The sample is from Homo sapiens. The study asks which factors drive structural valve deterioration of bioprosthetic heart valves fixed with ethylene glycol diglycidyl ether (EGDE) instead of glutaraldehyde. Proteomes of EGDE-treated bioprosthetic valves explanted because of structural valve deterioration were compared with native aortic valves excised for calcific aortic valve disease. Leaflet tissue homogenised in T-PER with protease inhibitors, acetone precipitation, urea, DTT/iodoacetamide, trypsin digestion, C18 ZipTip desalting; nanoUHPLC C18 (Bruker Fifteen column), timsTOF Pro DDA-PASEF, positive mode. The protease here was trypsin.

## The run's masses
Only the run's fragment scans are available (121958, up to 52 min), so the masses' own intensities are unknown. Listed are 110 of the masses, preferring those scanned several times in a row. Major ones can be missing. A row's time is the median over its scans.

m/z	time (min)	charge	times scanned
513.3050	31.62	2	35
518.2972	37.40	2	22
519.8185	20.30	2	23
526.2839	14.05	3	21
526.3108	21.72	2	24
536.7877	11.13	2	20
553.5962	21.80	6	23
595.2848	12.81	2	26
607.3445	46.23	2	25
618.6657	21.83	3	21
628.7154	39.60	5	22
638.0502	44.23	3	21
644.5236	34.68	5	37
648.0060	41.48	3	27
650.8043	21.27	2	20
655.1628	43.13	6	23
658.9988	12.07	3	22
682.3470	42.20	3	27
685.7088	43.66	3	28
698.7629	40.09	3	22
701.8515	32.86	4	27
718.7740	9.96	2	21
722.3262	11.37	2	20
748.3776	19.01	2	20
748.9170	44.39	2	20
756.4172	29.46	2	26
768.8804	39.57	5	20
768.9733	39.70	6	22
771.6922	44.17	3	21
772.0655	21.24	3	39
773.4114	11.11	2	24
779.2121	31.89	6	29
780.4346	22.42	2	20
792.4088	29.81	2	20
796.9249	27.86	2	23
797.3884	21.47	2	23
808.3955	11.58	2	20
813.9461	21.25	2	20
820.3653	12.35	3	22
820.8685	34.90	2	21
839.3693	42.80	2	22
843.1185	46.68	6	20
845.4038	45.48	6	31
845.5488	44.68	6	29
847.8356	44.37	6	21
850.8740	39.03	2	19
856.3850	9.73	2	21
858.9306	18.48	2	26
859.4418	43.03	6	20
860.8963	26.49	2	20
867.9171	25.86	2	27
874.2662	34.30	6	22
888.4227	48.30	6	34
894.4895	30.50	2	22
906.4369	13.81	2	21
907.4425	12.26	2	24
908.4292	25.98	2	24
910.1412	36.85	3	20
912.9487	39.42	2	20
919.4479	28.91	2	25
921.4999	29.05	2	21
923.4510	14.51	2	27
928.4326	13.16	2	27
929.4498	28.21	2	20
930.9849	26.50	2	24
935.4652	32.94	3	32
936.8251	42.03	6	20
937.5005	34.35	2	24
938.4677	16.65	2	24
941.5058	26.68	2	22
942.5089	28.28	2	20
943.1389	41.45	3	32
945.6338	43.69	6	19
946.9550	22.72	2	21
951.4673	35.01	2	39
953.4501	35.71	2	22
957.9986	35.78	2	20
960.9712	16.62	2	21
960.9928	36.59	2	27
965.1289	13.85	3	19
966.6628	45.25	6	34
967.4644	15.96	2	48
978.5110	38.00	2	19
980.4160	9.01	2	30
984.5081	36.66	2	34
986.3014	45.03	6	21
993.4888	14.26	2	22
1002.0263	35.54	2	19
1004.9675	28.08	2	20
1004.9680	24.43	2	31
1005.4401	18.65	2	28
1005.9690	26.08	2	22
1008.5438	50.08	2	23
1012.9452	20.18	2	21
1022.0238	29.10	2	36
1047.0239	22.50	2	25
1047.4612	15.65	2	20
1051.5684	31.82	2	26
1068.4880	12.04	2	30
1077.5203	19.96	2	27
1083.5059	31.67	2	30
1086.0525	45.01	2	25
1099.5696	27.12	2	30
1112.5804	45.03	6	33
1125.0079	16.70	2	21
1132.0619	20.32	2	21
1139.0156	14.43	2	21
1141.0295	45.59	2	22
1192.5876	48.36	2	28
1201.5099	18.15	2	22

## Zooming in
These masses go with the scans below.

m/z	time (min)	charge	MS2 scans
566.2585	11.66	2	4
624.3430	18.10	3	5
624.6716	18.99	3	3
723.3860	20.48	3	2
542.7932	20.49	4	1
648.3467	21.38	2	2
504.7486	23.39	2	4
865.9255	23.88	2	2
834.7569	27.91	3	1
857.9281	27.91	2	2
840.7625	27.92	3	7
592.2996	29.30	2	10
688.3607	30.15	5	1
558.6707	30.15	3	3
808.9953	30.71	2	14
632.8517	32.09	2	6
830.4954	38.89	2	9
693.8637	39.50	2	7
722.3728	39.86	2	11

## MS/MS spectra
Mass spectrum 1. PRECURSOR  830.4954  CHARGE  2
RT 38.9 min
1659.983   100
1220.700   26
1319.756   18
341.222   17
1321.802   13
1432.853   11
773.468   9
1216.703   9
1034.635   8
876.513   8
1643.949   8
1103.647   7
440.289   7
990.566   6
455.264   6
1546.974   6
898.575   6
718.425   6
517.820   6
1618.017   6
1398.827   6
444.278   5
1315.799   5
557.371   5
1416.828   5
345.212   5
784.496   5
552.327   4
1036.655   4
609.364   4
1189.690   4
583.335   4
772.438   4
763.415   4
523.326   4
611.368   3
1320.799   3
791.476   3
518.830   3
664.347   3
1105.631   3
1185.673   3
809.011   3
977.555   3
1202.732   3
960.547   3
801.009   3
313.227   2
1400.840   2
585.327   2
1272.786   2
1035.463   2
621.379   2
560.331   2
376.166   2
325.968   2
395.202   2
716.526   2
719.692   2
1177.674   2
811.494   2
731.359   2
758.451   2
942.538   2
Suggested sequence: (+43.01)-ALLVGEHLNIIVTPK (fairly confident)
Peak assignments: 1659.983 p+, 1220.700 y11+, 1319.756 y12+, 341.222 b3+, 1432.853 y13+, 773.468 y14++, 1216.703 b11+, 1034.635 y9+, 440.289 b4+, 517.820 y9++, 1398.827 b13-H2O+, 444.278 y4+, 1315.799 b12+, 557.371 y5+, 1416.828 b13+, 345.212 y3+, 784.496 y7+, 763.415 b7+, 313.227 a3+

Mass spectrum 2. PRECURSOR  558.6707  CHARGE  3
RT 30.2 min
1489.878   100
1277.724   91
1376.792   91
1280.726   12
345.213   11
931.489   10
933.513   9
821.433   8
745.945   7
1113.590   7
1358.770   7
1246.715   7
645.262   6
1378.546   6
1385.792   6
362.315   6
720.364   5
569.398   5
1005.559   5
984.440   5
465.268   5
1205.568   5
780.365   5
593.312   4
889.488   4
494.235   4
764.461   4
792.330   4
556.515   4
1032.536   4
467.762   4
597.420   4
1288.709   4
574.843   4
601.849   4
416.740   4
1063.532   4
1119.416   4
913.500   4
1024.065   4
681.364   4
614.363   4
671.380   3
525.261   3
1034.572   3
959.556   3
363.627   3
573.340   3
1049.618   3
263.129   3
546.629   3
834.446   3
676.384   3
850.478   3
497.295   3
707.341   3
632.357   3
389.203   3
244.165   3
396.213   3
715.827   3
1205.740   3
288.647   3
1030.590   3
Suggested sequence: not identified

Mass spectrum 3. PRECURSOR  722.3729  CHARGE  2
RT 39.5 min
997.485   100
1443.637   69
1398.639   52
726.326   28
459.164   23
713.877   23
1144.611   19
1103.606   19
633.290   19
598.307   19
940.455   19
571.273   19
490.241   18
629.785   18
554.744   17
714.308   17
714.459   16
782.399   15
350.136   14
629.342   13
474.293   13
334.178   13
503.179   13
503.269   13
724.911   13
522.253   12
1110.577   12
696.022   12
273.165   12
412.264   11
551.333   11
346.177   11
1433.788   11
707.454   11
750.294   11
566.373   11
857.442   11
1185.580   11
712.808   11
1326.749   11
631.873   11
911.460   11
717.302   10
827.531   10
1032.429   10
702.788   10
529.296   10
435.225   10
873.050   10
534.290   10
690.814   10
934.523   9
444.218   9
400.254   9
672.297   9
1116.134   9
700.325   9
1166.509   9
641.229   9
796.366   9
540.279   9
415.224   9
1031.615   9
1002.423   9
Suggested sequence: VSFLSALE(+57.02)EYTK (doubtful); or VSFLSALEE(+57.02)YTK (doubtful)
Too few site-determining ions to place the modification firmly.
Peak assignments, taking the likeliest candidate: 997.485 y8+, 726.326 y5+, 490.241 y8-H2O++, 334.178 b3+, 522.253 y4-H2O+, 1110.577 y9+, 534.290 b5+

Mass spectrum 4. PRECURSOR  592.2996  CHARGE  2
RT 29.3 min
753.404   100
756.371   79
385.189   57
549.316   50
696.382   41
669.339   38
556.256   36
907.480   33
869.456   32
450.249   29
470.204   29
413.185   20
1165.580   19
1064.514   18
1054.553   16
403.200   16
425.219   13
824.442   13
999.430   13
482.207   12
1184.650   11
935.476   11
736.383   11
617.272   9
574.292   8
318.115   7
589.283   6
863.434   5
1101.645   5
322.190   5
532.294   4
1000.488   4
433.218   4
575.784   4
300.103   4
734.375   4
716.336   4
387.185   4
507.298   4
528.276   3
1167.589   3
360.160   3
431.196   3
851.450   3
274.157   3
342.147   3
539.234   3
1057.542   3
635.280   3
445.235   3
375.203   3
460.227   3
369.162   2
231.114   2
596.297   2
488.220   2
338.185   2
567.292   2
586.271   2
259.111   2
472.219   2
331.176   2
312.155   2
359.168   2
Suggested sequence: EFT(-18.01)AGFVQFR (fairly confident)
Peak assignments: 753.404 y6+, 549.316 y4+, 696.382 y5+, 907.480 y8+, 450.249 y3+, 470.204 b5-H2O+, 413.185 b4-H2O+, 1054.553 y9+, 403.200 a4+, 824.442 y7+, 736.383 y6-NH3+, 617.272 b6-H2O+, 322.190 y2+, 532.294 y4-NH3+, 433.218 y3-NH3+, 716.336 b7-H2O+, 360.160 b3+, 431.196 b4+, 342.147 b3-H2O+, 635.280 b6+, 445.235 y8-H2O++, 375.203 internal FVQ, 231.114 internal FT(-18.01), 488.220 b5+, 259.111 b2-H2O+

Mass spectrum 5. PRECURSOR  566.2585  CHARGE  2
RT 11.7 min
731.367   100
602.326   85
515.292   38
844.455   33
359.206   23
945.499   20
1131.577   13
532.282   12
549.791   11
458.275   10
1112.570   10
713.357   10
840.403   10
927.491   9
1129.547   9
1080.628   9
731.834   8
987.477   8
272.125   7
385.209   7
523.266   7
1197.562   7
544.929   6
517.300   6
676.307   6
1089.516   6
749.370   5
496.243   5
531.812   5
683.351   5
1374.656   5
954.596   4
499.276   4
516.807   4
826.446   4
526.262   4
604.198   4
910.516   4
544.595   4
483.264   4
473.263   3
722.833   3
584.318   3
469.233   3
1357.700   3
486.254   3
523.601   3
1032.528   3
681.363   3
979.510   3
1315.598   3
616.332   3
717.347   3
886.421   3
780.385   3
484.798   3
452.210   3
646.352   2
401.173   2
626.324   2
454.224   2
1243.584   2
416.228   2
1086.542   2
Suggested sequence: AEAEDTGKDPV (doubtful)
Peak assignments: 731.367 y7+, 515.292 y5+, 458.275 y4+, 713.357 y7-H2O+, 272.125 b3+, 616.332 y6+, 401.173 b4+

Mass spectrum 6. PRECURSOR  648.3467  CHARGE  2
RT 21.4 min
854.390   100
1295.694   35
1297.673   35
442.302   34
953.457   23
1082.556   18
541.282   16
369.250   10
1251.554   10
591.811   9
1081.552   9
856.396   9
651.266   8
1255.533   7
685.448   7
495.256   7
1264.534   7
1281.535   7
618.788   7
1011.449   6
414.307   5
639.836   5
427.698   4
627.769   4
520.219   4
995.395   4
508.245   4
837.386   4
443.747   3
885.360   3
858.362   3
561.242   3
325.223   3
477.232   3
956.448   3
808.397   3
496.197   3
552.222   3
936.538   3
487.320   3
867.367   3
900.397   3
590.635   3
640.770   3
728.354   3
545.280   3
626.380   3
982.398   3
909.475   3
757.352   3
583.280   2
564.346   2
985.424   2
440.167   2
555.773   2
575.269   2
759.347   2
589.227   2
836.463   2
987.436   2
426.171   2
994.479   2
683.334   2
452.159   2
Suggested sequence: TIKVPMMYGAGK (fairly confident)
Peak assignments: 854.390 y8+, 442.302 b4+, 953.457 y9+, 541.282 y10++, 1081.552 y10+, 651.266 internal PMMYGA, 495.256 y5+, 414.307 a4+, 639.836 p-NH3++, 427.698 y8++, 325.223 b3-H2O+, 477.232 y9++

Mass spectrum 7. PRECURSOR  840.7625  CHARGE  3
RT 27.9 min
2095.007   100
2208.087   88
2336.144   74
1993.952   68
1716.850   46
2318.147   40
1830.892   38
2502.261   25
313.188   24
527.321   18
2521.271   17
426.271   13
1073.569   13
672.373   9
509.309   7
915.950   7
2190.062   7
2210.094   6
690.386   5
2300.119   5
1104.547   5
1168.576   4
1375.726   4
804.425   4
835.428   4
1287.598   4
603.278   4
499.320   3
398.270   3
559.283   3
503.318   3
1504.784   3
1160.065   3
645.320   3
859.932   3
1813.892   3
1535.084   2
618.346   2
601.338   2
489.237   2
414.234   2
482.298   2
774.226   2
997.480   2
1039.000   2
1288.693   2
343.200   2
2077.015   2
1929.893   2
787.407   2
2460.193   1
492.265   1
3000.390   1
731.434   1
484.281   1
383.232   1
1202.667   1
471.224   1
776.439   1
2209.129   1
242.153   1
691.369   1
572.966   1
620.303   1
Suggested sequence: AIQLTYNPDESSKPNMIDAATLK (confident)
Peak assignments: 2095.007 y19+, 2208.087 y20+, 2336.144 y21+, 1993.952 y18+, 1716.850 y16+, 2318.147 y21-H2O+, 1830.892 y17+, 313.188 b3+, 527.321 b5+, 426.271 b4+, 1073.569 y10+, 672.373 b6-H2O+, 509.309 b5-H2O+, 915.950 y17++, 2190.062 y20-H2O+, 690.386 b6+, 1104.547 y20++, 1168.576 y21++, 1375.726 y13+, 804.425 b7+, 503.318 y5+, 1160.065 y21-NH3++, 618.346 y6+, 601.338 y11++, 997.480 y18++, 1039.000 y19-H2O++, 1288.693 y12+, 343.200 internal QLT, 731.434 y7+

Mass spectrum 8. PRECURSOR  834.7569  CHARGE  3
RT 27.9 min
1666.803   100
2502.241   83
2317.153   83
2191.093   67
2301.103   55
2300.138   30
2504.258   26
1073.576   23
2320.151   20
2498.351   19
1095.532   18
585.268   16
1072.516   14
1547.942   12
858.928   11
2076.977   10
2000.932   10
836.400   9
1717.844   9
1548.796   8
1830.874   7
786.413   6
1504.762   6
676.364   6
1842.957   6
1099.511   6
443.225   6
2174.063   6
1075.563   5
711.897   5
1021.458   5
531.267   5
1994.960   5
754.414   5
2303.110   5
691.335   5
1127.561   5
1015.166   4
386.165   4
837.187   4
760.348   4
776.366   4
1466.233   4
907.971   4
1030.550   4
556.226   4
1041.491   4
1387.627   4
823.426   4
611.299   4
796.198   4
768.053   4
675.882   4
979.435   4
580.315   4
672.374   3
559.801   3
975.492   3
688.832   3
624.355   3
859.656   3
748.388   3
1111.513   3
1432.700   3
Suggested sequence: AIQLT(-18.01)YNPDESSKPNMIDAATLK (doubtful)
Peak assignments: 2502.241 p+, 2301.103 y21-NH3+, 2300.138 y21-H2O+, 1073.576 y10+, 1095.532 y20++, 858.928 y16++, 2076.977 y19+, 1830.874 y17+, 786.413 b7+, 1504.762 y14+, 672.374 b6+

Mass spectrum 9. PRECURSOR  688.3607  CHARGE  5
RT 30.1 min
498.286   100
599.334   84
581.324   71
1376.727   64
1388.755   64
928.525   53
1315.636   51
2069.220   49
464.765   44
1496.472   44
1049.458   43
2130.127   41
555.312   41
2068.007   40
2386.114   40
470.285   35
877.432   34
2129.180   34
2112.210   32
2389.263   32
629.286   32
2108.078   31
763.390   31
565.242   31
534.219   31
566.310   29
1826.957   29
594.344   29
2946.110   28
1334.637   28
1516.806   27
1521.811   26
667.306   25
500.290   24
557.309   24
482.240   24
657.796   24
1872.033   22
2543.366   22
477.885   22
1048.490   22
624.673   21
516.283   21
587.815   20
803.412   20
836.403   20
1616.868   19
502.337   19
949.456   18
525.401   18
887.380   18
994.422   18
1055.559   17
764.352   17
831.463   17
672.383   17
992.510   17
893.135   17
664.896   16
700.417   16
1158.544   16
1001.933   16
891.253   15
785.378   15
Suggested sequence: RMPITYDNGFLFIHTDKPVYTPDQSVKVR (fairly confident)
Peak assignments: 498.286 b4+, 599.334 b5+, 581.324 b5-H2O+, 1388.755 y12+, 928.525 y8+, 464.765 y8++, 2130.127 y18+, 877.432 b7+, 482.240 internal HTDK, 1048.490 b9+, 587.815 y10-H2O++, 831.463 y7+

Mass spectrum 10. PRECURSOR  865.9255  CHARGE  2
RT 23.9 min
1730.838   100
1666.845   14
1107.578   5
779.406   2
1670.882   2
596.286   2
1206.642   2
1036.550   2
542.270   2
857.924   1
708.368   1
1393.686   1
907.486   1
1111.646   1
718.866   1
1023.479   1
Suggested sequence: FM(+15.99)ETVAEKALQEYR (fairly confident)
Peak assignments: 1730.838 p+, 1107.578 y9+, 779.406 y6+, 1206.642 y10+, 1036.550 y8+, 708.368 y5+, 1393.686 b12+, 907.486 y7+, 718.866 y12++, 1023.479 b9+

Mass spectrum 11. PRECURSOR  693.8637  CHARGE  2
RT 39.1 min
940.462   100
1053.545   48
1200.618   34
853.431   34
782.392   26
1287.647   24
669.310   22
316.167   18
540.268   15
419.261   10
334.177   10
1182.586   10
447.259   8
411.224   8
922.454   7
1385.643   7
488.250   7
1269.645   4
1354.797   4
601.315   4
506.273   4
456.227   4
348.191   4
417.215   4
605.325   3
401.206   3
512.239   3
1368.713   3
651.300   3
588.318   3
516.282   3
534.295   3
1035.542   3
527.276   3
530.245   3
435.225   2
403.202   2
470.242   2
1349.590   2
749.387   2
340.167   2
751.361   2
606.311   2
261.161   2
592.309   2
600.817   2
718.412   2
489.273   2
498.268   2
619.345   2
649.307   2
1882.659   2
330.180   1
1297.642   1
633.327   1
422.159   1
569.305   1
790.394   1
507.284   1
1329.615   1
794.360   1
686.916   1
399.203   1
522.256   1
Suggested sequence: VSFLSALEEYTK (confident)
Peak assignments: 940.462 y8+, 1053.545 y9+, 1200.618 y10+, 853.431 y7+, 782.392 y6+, 1287.647 y11+, 669.310 y5+, 316.167 b3-H2O+, 540.268 y4+, 334.177 b3+, 447.259 b4+, 411.224 y3+, 922.454 y8-H2O+, 1269.645 y11-H2O+, 348.191 internal SFL, 605.325 b6+, 401.206 internal SALE, 651.300 y5-H2O+, 516.282 b5-H2O+, 534.295 b5+, 1035.542 y9-H2O+, 527.276 y9++, 435.225 internal SFLS, 261.161 internal FL, 600.817 y10++, 718.412 b7+, 330.180 internal SFL-H2O, 422.159 internal EEY, 522.256 y4-H2O+

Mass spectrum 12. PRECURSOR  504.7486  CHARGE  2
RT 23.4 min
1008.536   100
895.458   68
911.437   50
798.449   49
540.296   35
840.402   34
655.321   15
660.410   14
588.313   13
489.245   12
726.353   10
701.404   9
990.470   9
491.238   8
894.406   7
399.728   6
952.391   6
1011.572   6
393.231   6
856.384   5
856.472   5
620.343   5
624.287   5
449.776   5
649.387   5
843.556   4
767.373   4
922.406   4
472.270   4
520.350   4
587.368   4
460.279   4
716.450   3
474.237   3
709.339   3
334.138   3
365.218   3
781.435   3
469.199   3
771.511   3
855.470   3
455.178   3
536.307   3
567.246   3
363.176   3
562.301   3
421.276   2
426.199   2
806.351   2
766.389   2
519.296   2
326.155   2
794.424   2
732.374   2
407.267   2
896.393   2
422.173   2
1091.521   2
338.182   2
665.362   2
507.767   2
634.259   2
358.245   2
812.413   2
Suggested sequence: PANADFAFR (confident)
Peak assignments: 911.437 y8+, 540.296 y4+, 840.402 y7+, 655.321 y5+, 726.353 y6+, 894.406 y8-NH3+, 393.231 y3+, 709.339 y6-NH3+, 334.138 internal ADF, 469.199 b5+

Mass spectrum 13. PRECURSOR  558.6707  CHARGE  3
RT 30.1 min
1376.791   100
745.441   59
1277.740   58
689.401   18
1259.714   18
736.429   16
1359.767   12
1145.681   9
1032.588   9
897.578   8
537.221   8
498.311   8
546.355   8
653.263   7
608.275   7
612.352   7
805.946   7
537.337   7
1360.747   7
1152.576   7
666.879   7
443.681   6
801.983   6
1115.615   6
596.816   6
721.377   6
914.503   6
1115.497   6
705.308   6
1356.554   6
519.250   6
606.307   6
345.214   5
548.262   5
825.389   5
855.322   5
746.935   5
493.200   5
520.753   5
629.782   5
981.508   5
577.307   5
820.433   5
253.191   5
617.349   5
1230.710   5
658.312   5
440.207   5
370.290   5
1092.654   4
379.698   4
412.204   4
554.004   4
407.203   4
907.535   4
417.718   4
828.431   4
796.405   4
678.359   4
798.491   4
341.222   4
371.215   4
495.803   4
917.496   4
Suggested sequence: ALLVGEH(+57.02)LNIIVTPK (tentative); or ALLVGE(+57.02)HLNIIVTPK (doubtful)
Too few site-determining ions to place the modification firmly.
Peak assignments, taking the likeliest candidate: 1376.791 y12+, 745.441 y13++, 1259.714 y11-H2O+, 736.429 y13-H2O++, 1359.767 y12-NH3+, 897.578 y8+, 801.983 y14++, 345.214 y3+

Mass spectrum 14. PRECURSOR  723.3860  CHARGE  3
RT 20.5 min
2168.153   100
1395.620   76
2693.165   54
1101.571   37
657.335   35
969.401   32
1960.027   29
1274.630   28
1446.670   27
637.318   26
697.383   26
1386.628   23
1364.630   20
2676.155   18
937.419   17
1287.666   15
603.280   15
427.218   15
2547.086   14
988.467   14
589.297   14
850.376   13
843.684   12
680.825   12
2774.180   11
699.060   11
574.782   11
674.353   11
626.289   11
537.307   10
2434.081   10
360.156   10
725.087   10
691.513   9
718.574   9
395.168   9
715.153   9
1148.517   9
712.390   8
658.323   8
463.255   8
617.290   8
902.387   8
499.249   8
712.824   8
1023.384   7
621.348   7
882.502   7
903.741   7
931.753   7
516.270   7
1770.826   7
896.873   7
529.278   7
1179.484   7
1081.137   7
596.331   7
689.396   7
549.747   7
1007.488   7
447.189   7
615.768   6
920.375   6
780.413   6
Suggested sequence: AHADKQSHILWALTGHVQR (fairly confident)
Peak assignments: 2168.153 p+, 1101.571 b10+, 1960.027 y17+, 697.383 y6+, 1287.666 b11+, 395.168 b4+, 596.331 y5+

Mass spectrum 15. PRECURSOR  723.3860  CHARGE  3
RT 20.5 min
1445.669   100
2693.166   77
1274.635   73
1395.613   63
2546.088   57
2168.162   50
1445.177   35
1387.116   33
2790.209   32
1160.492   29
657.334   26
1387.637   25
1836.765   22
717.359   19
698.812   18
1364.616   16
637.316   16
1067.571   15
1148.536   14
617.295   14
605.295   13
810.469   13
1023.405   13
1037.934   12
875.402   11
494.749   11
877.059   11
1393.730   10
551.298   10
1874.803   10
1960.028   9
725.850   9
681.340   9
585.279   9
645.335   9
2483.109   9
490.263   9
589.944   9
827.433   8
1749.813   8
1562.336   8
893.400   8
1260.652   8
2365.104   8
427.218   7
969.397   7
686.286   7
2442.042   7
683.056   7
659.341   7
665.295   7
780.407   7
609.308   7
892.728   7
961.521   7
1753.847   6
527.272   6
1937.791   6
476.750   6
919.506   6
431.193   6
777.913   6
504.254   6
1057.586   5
Suggested sequence: AHADKQSHILWALTGHVQR (fairly confident)
Peak assignments: 1067.571 y9+, 810.469 y7+, 875.402 b8+, 494.749 b9++, 551.298 b10++, 1960.028 y17+, 777.913 b14-H2O++
Likely also present: VPFDAATLHTSTAM(+15.99)AAQHGMDDDGTGQK (4+, m/z 723.08): 490.263 y5+, 1023.405 y10+, 1937.791 y19+, 2546.088 y25+, 2790.209 y27+

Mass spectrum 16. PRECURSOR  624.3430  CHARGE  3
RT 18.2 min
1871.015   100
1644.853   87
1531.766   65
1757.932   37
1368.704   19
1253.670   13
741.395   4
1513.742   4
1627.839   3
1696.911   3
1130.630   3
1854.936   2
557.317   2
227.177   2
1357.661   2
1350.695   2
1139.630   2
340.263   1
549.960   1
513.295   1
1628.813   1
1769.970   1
Suggested sequence: LLIYDNNKRPSGIPDR (confident)
Peak assignments: 1871.015 p+, 1644.853 y14+, 1531.766 y13+, 1757.932 y15+, 1368.704 y12+, 1253.670 y11+, 741.395 y7+, 1513.742 y13-H2O+, 1627.839 y14-NH3+, 1696.911 b15+, 1130.630 b9+, 557.317 b9-NH3++, 227.177 b2+, 1350.695 y12-H2O+, 1139.630 y10+, 340.263 b3+, 513.295 y9++

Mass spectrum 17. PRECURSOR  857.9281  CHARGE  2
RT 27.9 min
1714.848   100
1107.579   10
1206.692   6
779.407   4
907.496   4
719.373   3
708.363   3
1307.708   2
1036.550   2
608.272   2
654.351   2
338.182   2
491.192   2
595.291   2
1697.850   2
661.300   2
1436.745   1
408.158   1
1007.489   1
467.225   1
Relative to scan 10, the neutral mass is about 15.99 Da lighter. Recurring here: scan 10's y5+, y6+, y7+, y8+ and y9+. Moved by the same mass: scan 10's b9+ to 1007.489.
Suggested sequence: FMETVAEKALQEYR (confident)
Peak assignments: 1714.848 p+, 1107.579 y9+, 779.407 y6+, 907.496 y7+, 708.363 y5+, 1307.708 y11+, 1036.550 y8+, 608.272 b5+, 654.351 y11++, 338.182 y2+, 491.192 b4-H2O+, 595.291 y4+, 661.300 b6-H2O+, 1436.745 y12+, 408.158 b3+, 1007.489 b9+, 467.225 y3+

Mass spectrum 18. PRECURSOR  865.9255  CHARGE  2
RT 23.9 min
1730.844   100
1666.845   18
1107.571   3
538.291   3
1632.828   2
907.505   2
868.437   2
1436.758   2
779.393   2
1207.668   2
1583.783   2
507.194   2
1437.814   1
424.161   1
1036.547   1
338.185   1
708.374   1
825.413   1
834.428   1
The same precursor as scan 10 and at about the same time. Recurring here: scan 10's y5+, y7+, y8+ and y9+.
Suggested sequence: FM(+15.99)ETVAEKALQEYR (fairly confident)
Peak assignments: 1730.844 p+, 1107.571 y9+, 907.505 y7+, 1436.758 y12+, 1583.783 y13+, 507.194 b4-H2O+, 424.161 b3+, 1036.547 y8+, 338.185 y2+, 708.374 y5+

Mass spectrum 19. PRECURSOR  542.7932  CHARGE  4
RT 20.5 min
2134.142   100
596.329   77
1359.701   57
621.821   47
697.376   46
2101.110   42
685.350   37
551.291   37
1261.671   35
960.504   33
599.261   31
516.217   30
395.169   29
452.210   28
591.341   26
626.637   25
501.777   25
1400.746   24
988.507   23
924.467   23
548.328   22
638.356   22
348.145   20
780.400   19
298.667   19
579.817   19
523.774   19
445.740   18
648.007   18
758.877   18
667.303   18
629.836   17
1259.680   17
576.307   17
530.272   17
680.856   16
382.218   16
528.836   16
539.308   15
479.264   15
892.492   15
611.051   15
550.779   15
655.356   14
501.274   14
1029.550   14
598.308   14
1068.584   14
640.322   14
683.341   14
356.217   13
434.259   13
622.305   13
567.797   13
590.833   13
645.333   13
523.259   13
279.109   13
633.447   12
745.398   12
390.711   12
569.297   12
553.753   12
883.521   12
Same neutral mass as scan 14, in a different charge state and at about the same time. Recurring here: scan 14's b4+, y5+ and y6+.
Suggested sequence: AHADKQSHILWALTGHVQR (fairly confident)
Peak assignments: 596.329 y5+, 697.376 y6+, 551.291 b10++, 960.504 a9+, 395.169 b4+, 988.507 b9+, 298.667 y5++, 539.308 y4+, 590.833 y10++, 523.259 b5+

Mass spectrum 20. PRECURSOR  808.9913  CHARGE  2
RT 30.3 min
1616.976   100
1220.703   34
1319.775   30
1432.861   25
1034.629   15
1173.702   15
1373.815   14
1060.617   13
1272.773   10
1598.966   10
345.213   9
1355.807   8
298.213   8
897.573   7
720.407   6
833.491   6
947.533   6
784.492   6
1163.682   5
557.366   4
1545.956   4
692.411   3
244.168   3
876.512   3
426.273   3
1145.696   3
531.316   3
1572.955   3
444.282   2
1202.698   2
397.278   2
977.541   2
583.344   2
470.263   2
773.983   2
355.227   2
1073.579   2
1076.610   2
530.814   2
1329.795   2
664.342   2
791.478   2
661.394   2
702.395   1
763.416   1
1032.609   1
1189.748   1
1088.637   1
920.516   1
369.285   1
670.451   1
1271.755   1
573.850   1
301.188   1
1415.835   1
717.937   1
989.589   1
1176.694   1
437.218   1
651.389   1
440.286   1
Against scan 1, the neutral mass is about 43.01 Da lighter. Shared peaks include that scan's y3+, y4+, y5+, y7+, y9+, y11+, y12+ and y13+. Shifted by that mass: scan 1's b3+ to 298.213, b4+ to 397.278, b7+ to 720.407, b11+ to 1173.702, b12+ to 1272.773.
Suggested sequence: ALLVGEHLNIIVTPK (confident)
Peak assignments: 1616.976 p+, 1220.703 y11+, 1319.775 y12+, 1432.861 y13+, 1034.629 y9+, 1173.702 b11+, 1373.815 b13+, 1060.617 b10+, 1272.773 b12+, 345.213 y3+, 1355.807 b13-H2O+, 298.213 b3+, 897.573 y8+, 720.407 b7+, 833.491 b8+, 947.533 b9+, 784.492 y7+, 1163.682 y10+, 557.366 y5+, 1545.956 y14+, 692.411 a7+, 244.168 y2+, 426.273 y4-H2O+, 444.282 y4+, 1202.698 y11-H2O+, 397.278 b4+, 583.344 b6+, 530.814 b10++, 702.395 b7-H2O+, 369.285 a4+, 670.451 y6+, 1415.835 y13-NH3+, 437.218 internal GEHL, 651.389 y12-H2O++, 440.286 y8-H2O++

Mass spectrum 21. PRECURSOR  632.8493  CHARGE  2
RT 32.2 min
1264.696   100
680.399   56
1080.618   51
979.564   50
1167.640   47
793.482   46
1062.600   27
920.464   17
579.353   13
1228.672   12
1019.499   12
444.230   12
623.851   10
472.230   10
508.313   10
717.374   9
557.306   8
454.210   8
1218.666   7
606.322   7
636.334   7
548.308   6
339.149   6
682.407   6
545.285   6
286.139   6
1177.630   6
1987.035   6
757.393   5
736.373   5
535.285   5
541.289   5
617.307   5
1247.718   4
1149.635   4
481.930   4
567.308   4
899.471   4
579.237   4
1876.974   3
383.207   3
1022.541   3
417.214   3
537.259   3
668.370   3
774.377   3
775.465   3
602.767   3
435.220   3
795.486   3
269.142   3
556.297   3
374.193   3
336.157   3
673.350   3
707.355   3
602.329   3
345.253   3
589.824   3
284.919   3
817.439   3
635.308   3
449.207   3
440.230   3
Suggested sequence: PSTWLTAYVVK (confident)
Peak assignments: 1264.696 p+, 680.399 y6+, 1080.618 y9+, 979.564 y8+, 1167.640 y10+, 793.482 y7+, 1062.600 y9-H2O+, 920.464 b8+, 579.353 y5+, 623.851 p-H2O++, 508.313 y4+, 454.210 b4-H2O+, 286.139 b3+, 757.393 b7+, 1149.635 y10-H2O+, 775.465 y7-H2O+, 336.157 internal TAY, 345.253 y3+

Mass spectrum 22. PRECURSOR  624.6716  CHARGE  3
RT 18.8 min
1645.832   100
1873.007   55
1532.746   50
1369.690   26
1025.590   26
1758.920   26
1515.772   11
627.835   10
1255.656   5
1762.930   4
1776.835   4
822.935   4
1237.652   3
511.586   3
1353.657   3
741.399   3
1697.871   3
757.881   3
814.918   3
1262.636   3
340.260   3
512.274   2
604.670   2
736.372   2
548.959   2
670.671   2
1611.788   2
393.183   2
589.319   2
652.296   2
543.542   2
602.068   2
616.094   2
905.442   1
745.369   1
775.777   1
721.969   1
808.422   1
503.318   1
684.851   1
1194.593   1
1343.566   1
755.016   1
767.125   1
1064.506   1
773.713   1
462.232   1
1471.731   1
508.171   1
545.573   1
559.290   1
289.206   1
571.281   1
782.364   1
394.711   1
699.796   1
Against scan 16, this peptide measures about 0.99 Da heavier. Shared peaks include that scan's b3+ and y7+. Shifted by that mass: that scan's b15+ to 1697.871, y12+ to 1369.690, y13+ to 1532.746, y14+ to 1645.832, y15+ to 1758.920.
Suggested sequence: LLIYDNN(+0.98)KRPSGIPDR (fairly confident); or LLIYDN(+0.98)NKRPSGIPDR (doubtful)
Too few site-determining ions to place the modification firmly.
Peak assignments, taking the likeliest candidate: 1645.832 y14+, 1532.746 y13+, 1369.690 y12+, 1025.590 y9+, 1758.920 y15+, 627.835 y11++, 1237.652 y11-NH3+, 511.586 y13+++, 741.399 y7+, 1697.871 b15+, 757.881 y13-H2O++, 814.918 y14-NH3++, 340.260 b3+, 503.318 b4+, 508.171 internal YDNN(+0.98)

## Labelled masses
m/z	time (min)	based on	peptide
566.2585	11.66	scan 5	AEAEDTGKDPV (only a guess)
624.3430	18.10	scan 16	LLIYDNNKRPSGIPDR
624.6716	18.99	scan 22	LLIYDNN(+0.98)KRPSGIPDR (site uncertain)
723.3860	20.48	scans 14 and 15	AHADKQSHILWALTGHVQR
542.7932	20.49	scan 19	AHADKQSHILWALTGHVQR
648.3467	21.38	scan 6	TIKVPMMYGAGK
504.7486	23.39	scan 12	PANADFAFR
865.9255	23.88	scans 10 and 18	FM(+15.99)ETVAEKALQEYR
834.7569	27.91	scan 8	AIQLT(-18.01)YNPDESSKPNMIDAATLK (only a guess)
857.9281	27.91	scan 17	FMETVAEKALQEYR
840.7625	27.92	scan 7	AIQLTYNPDESSKPNMIDAATLK
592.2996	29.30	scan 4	EFT(-18.01)AGFVQFR
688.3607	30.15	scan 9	RMPITYDNGFLFIHTDKPVYTPDQSVKVR
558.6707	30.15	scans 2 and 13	ALLVGEH(+57.02)LNIIVTPK (uncertain)
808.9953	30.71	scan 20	ALLVGEHLNIIVTPK
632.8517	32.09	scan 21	PSTWLTAYVVK
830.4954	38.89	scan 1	(+43.01)-ALLVGEHLNIIVTPK
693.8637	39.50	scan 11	VSFLSALEEYTK
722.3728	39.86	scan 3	VSFLSALE(+57.02)EYTK (only a guess)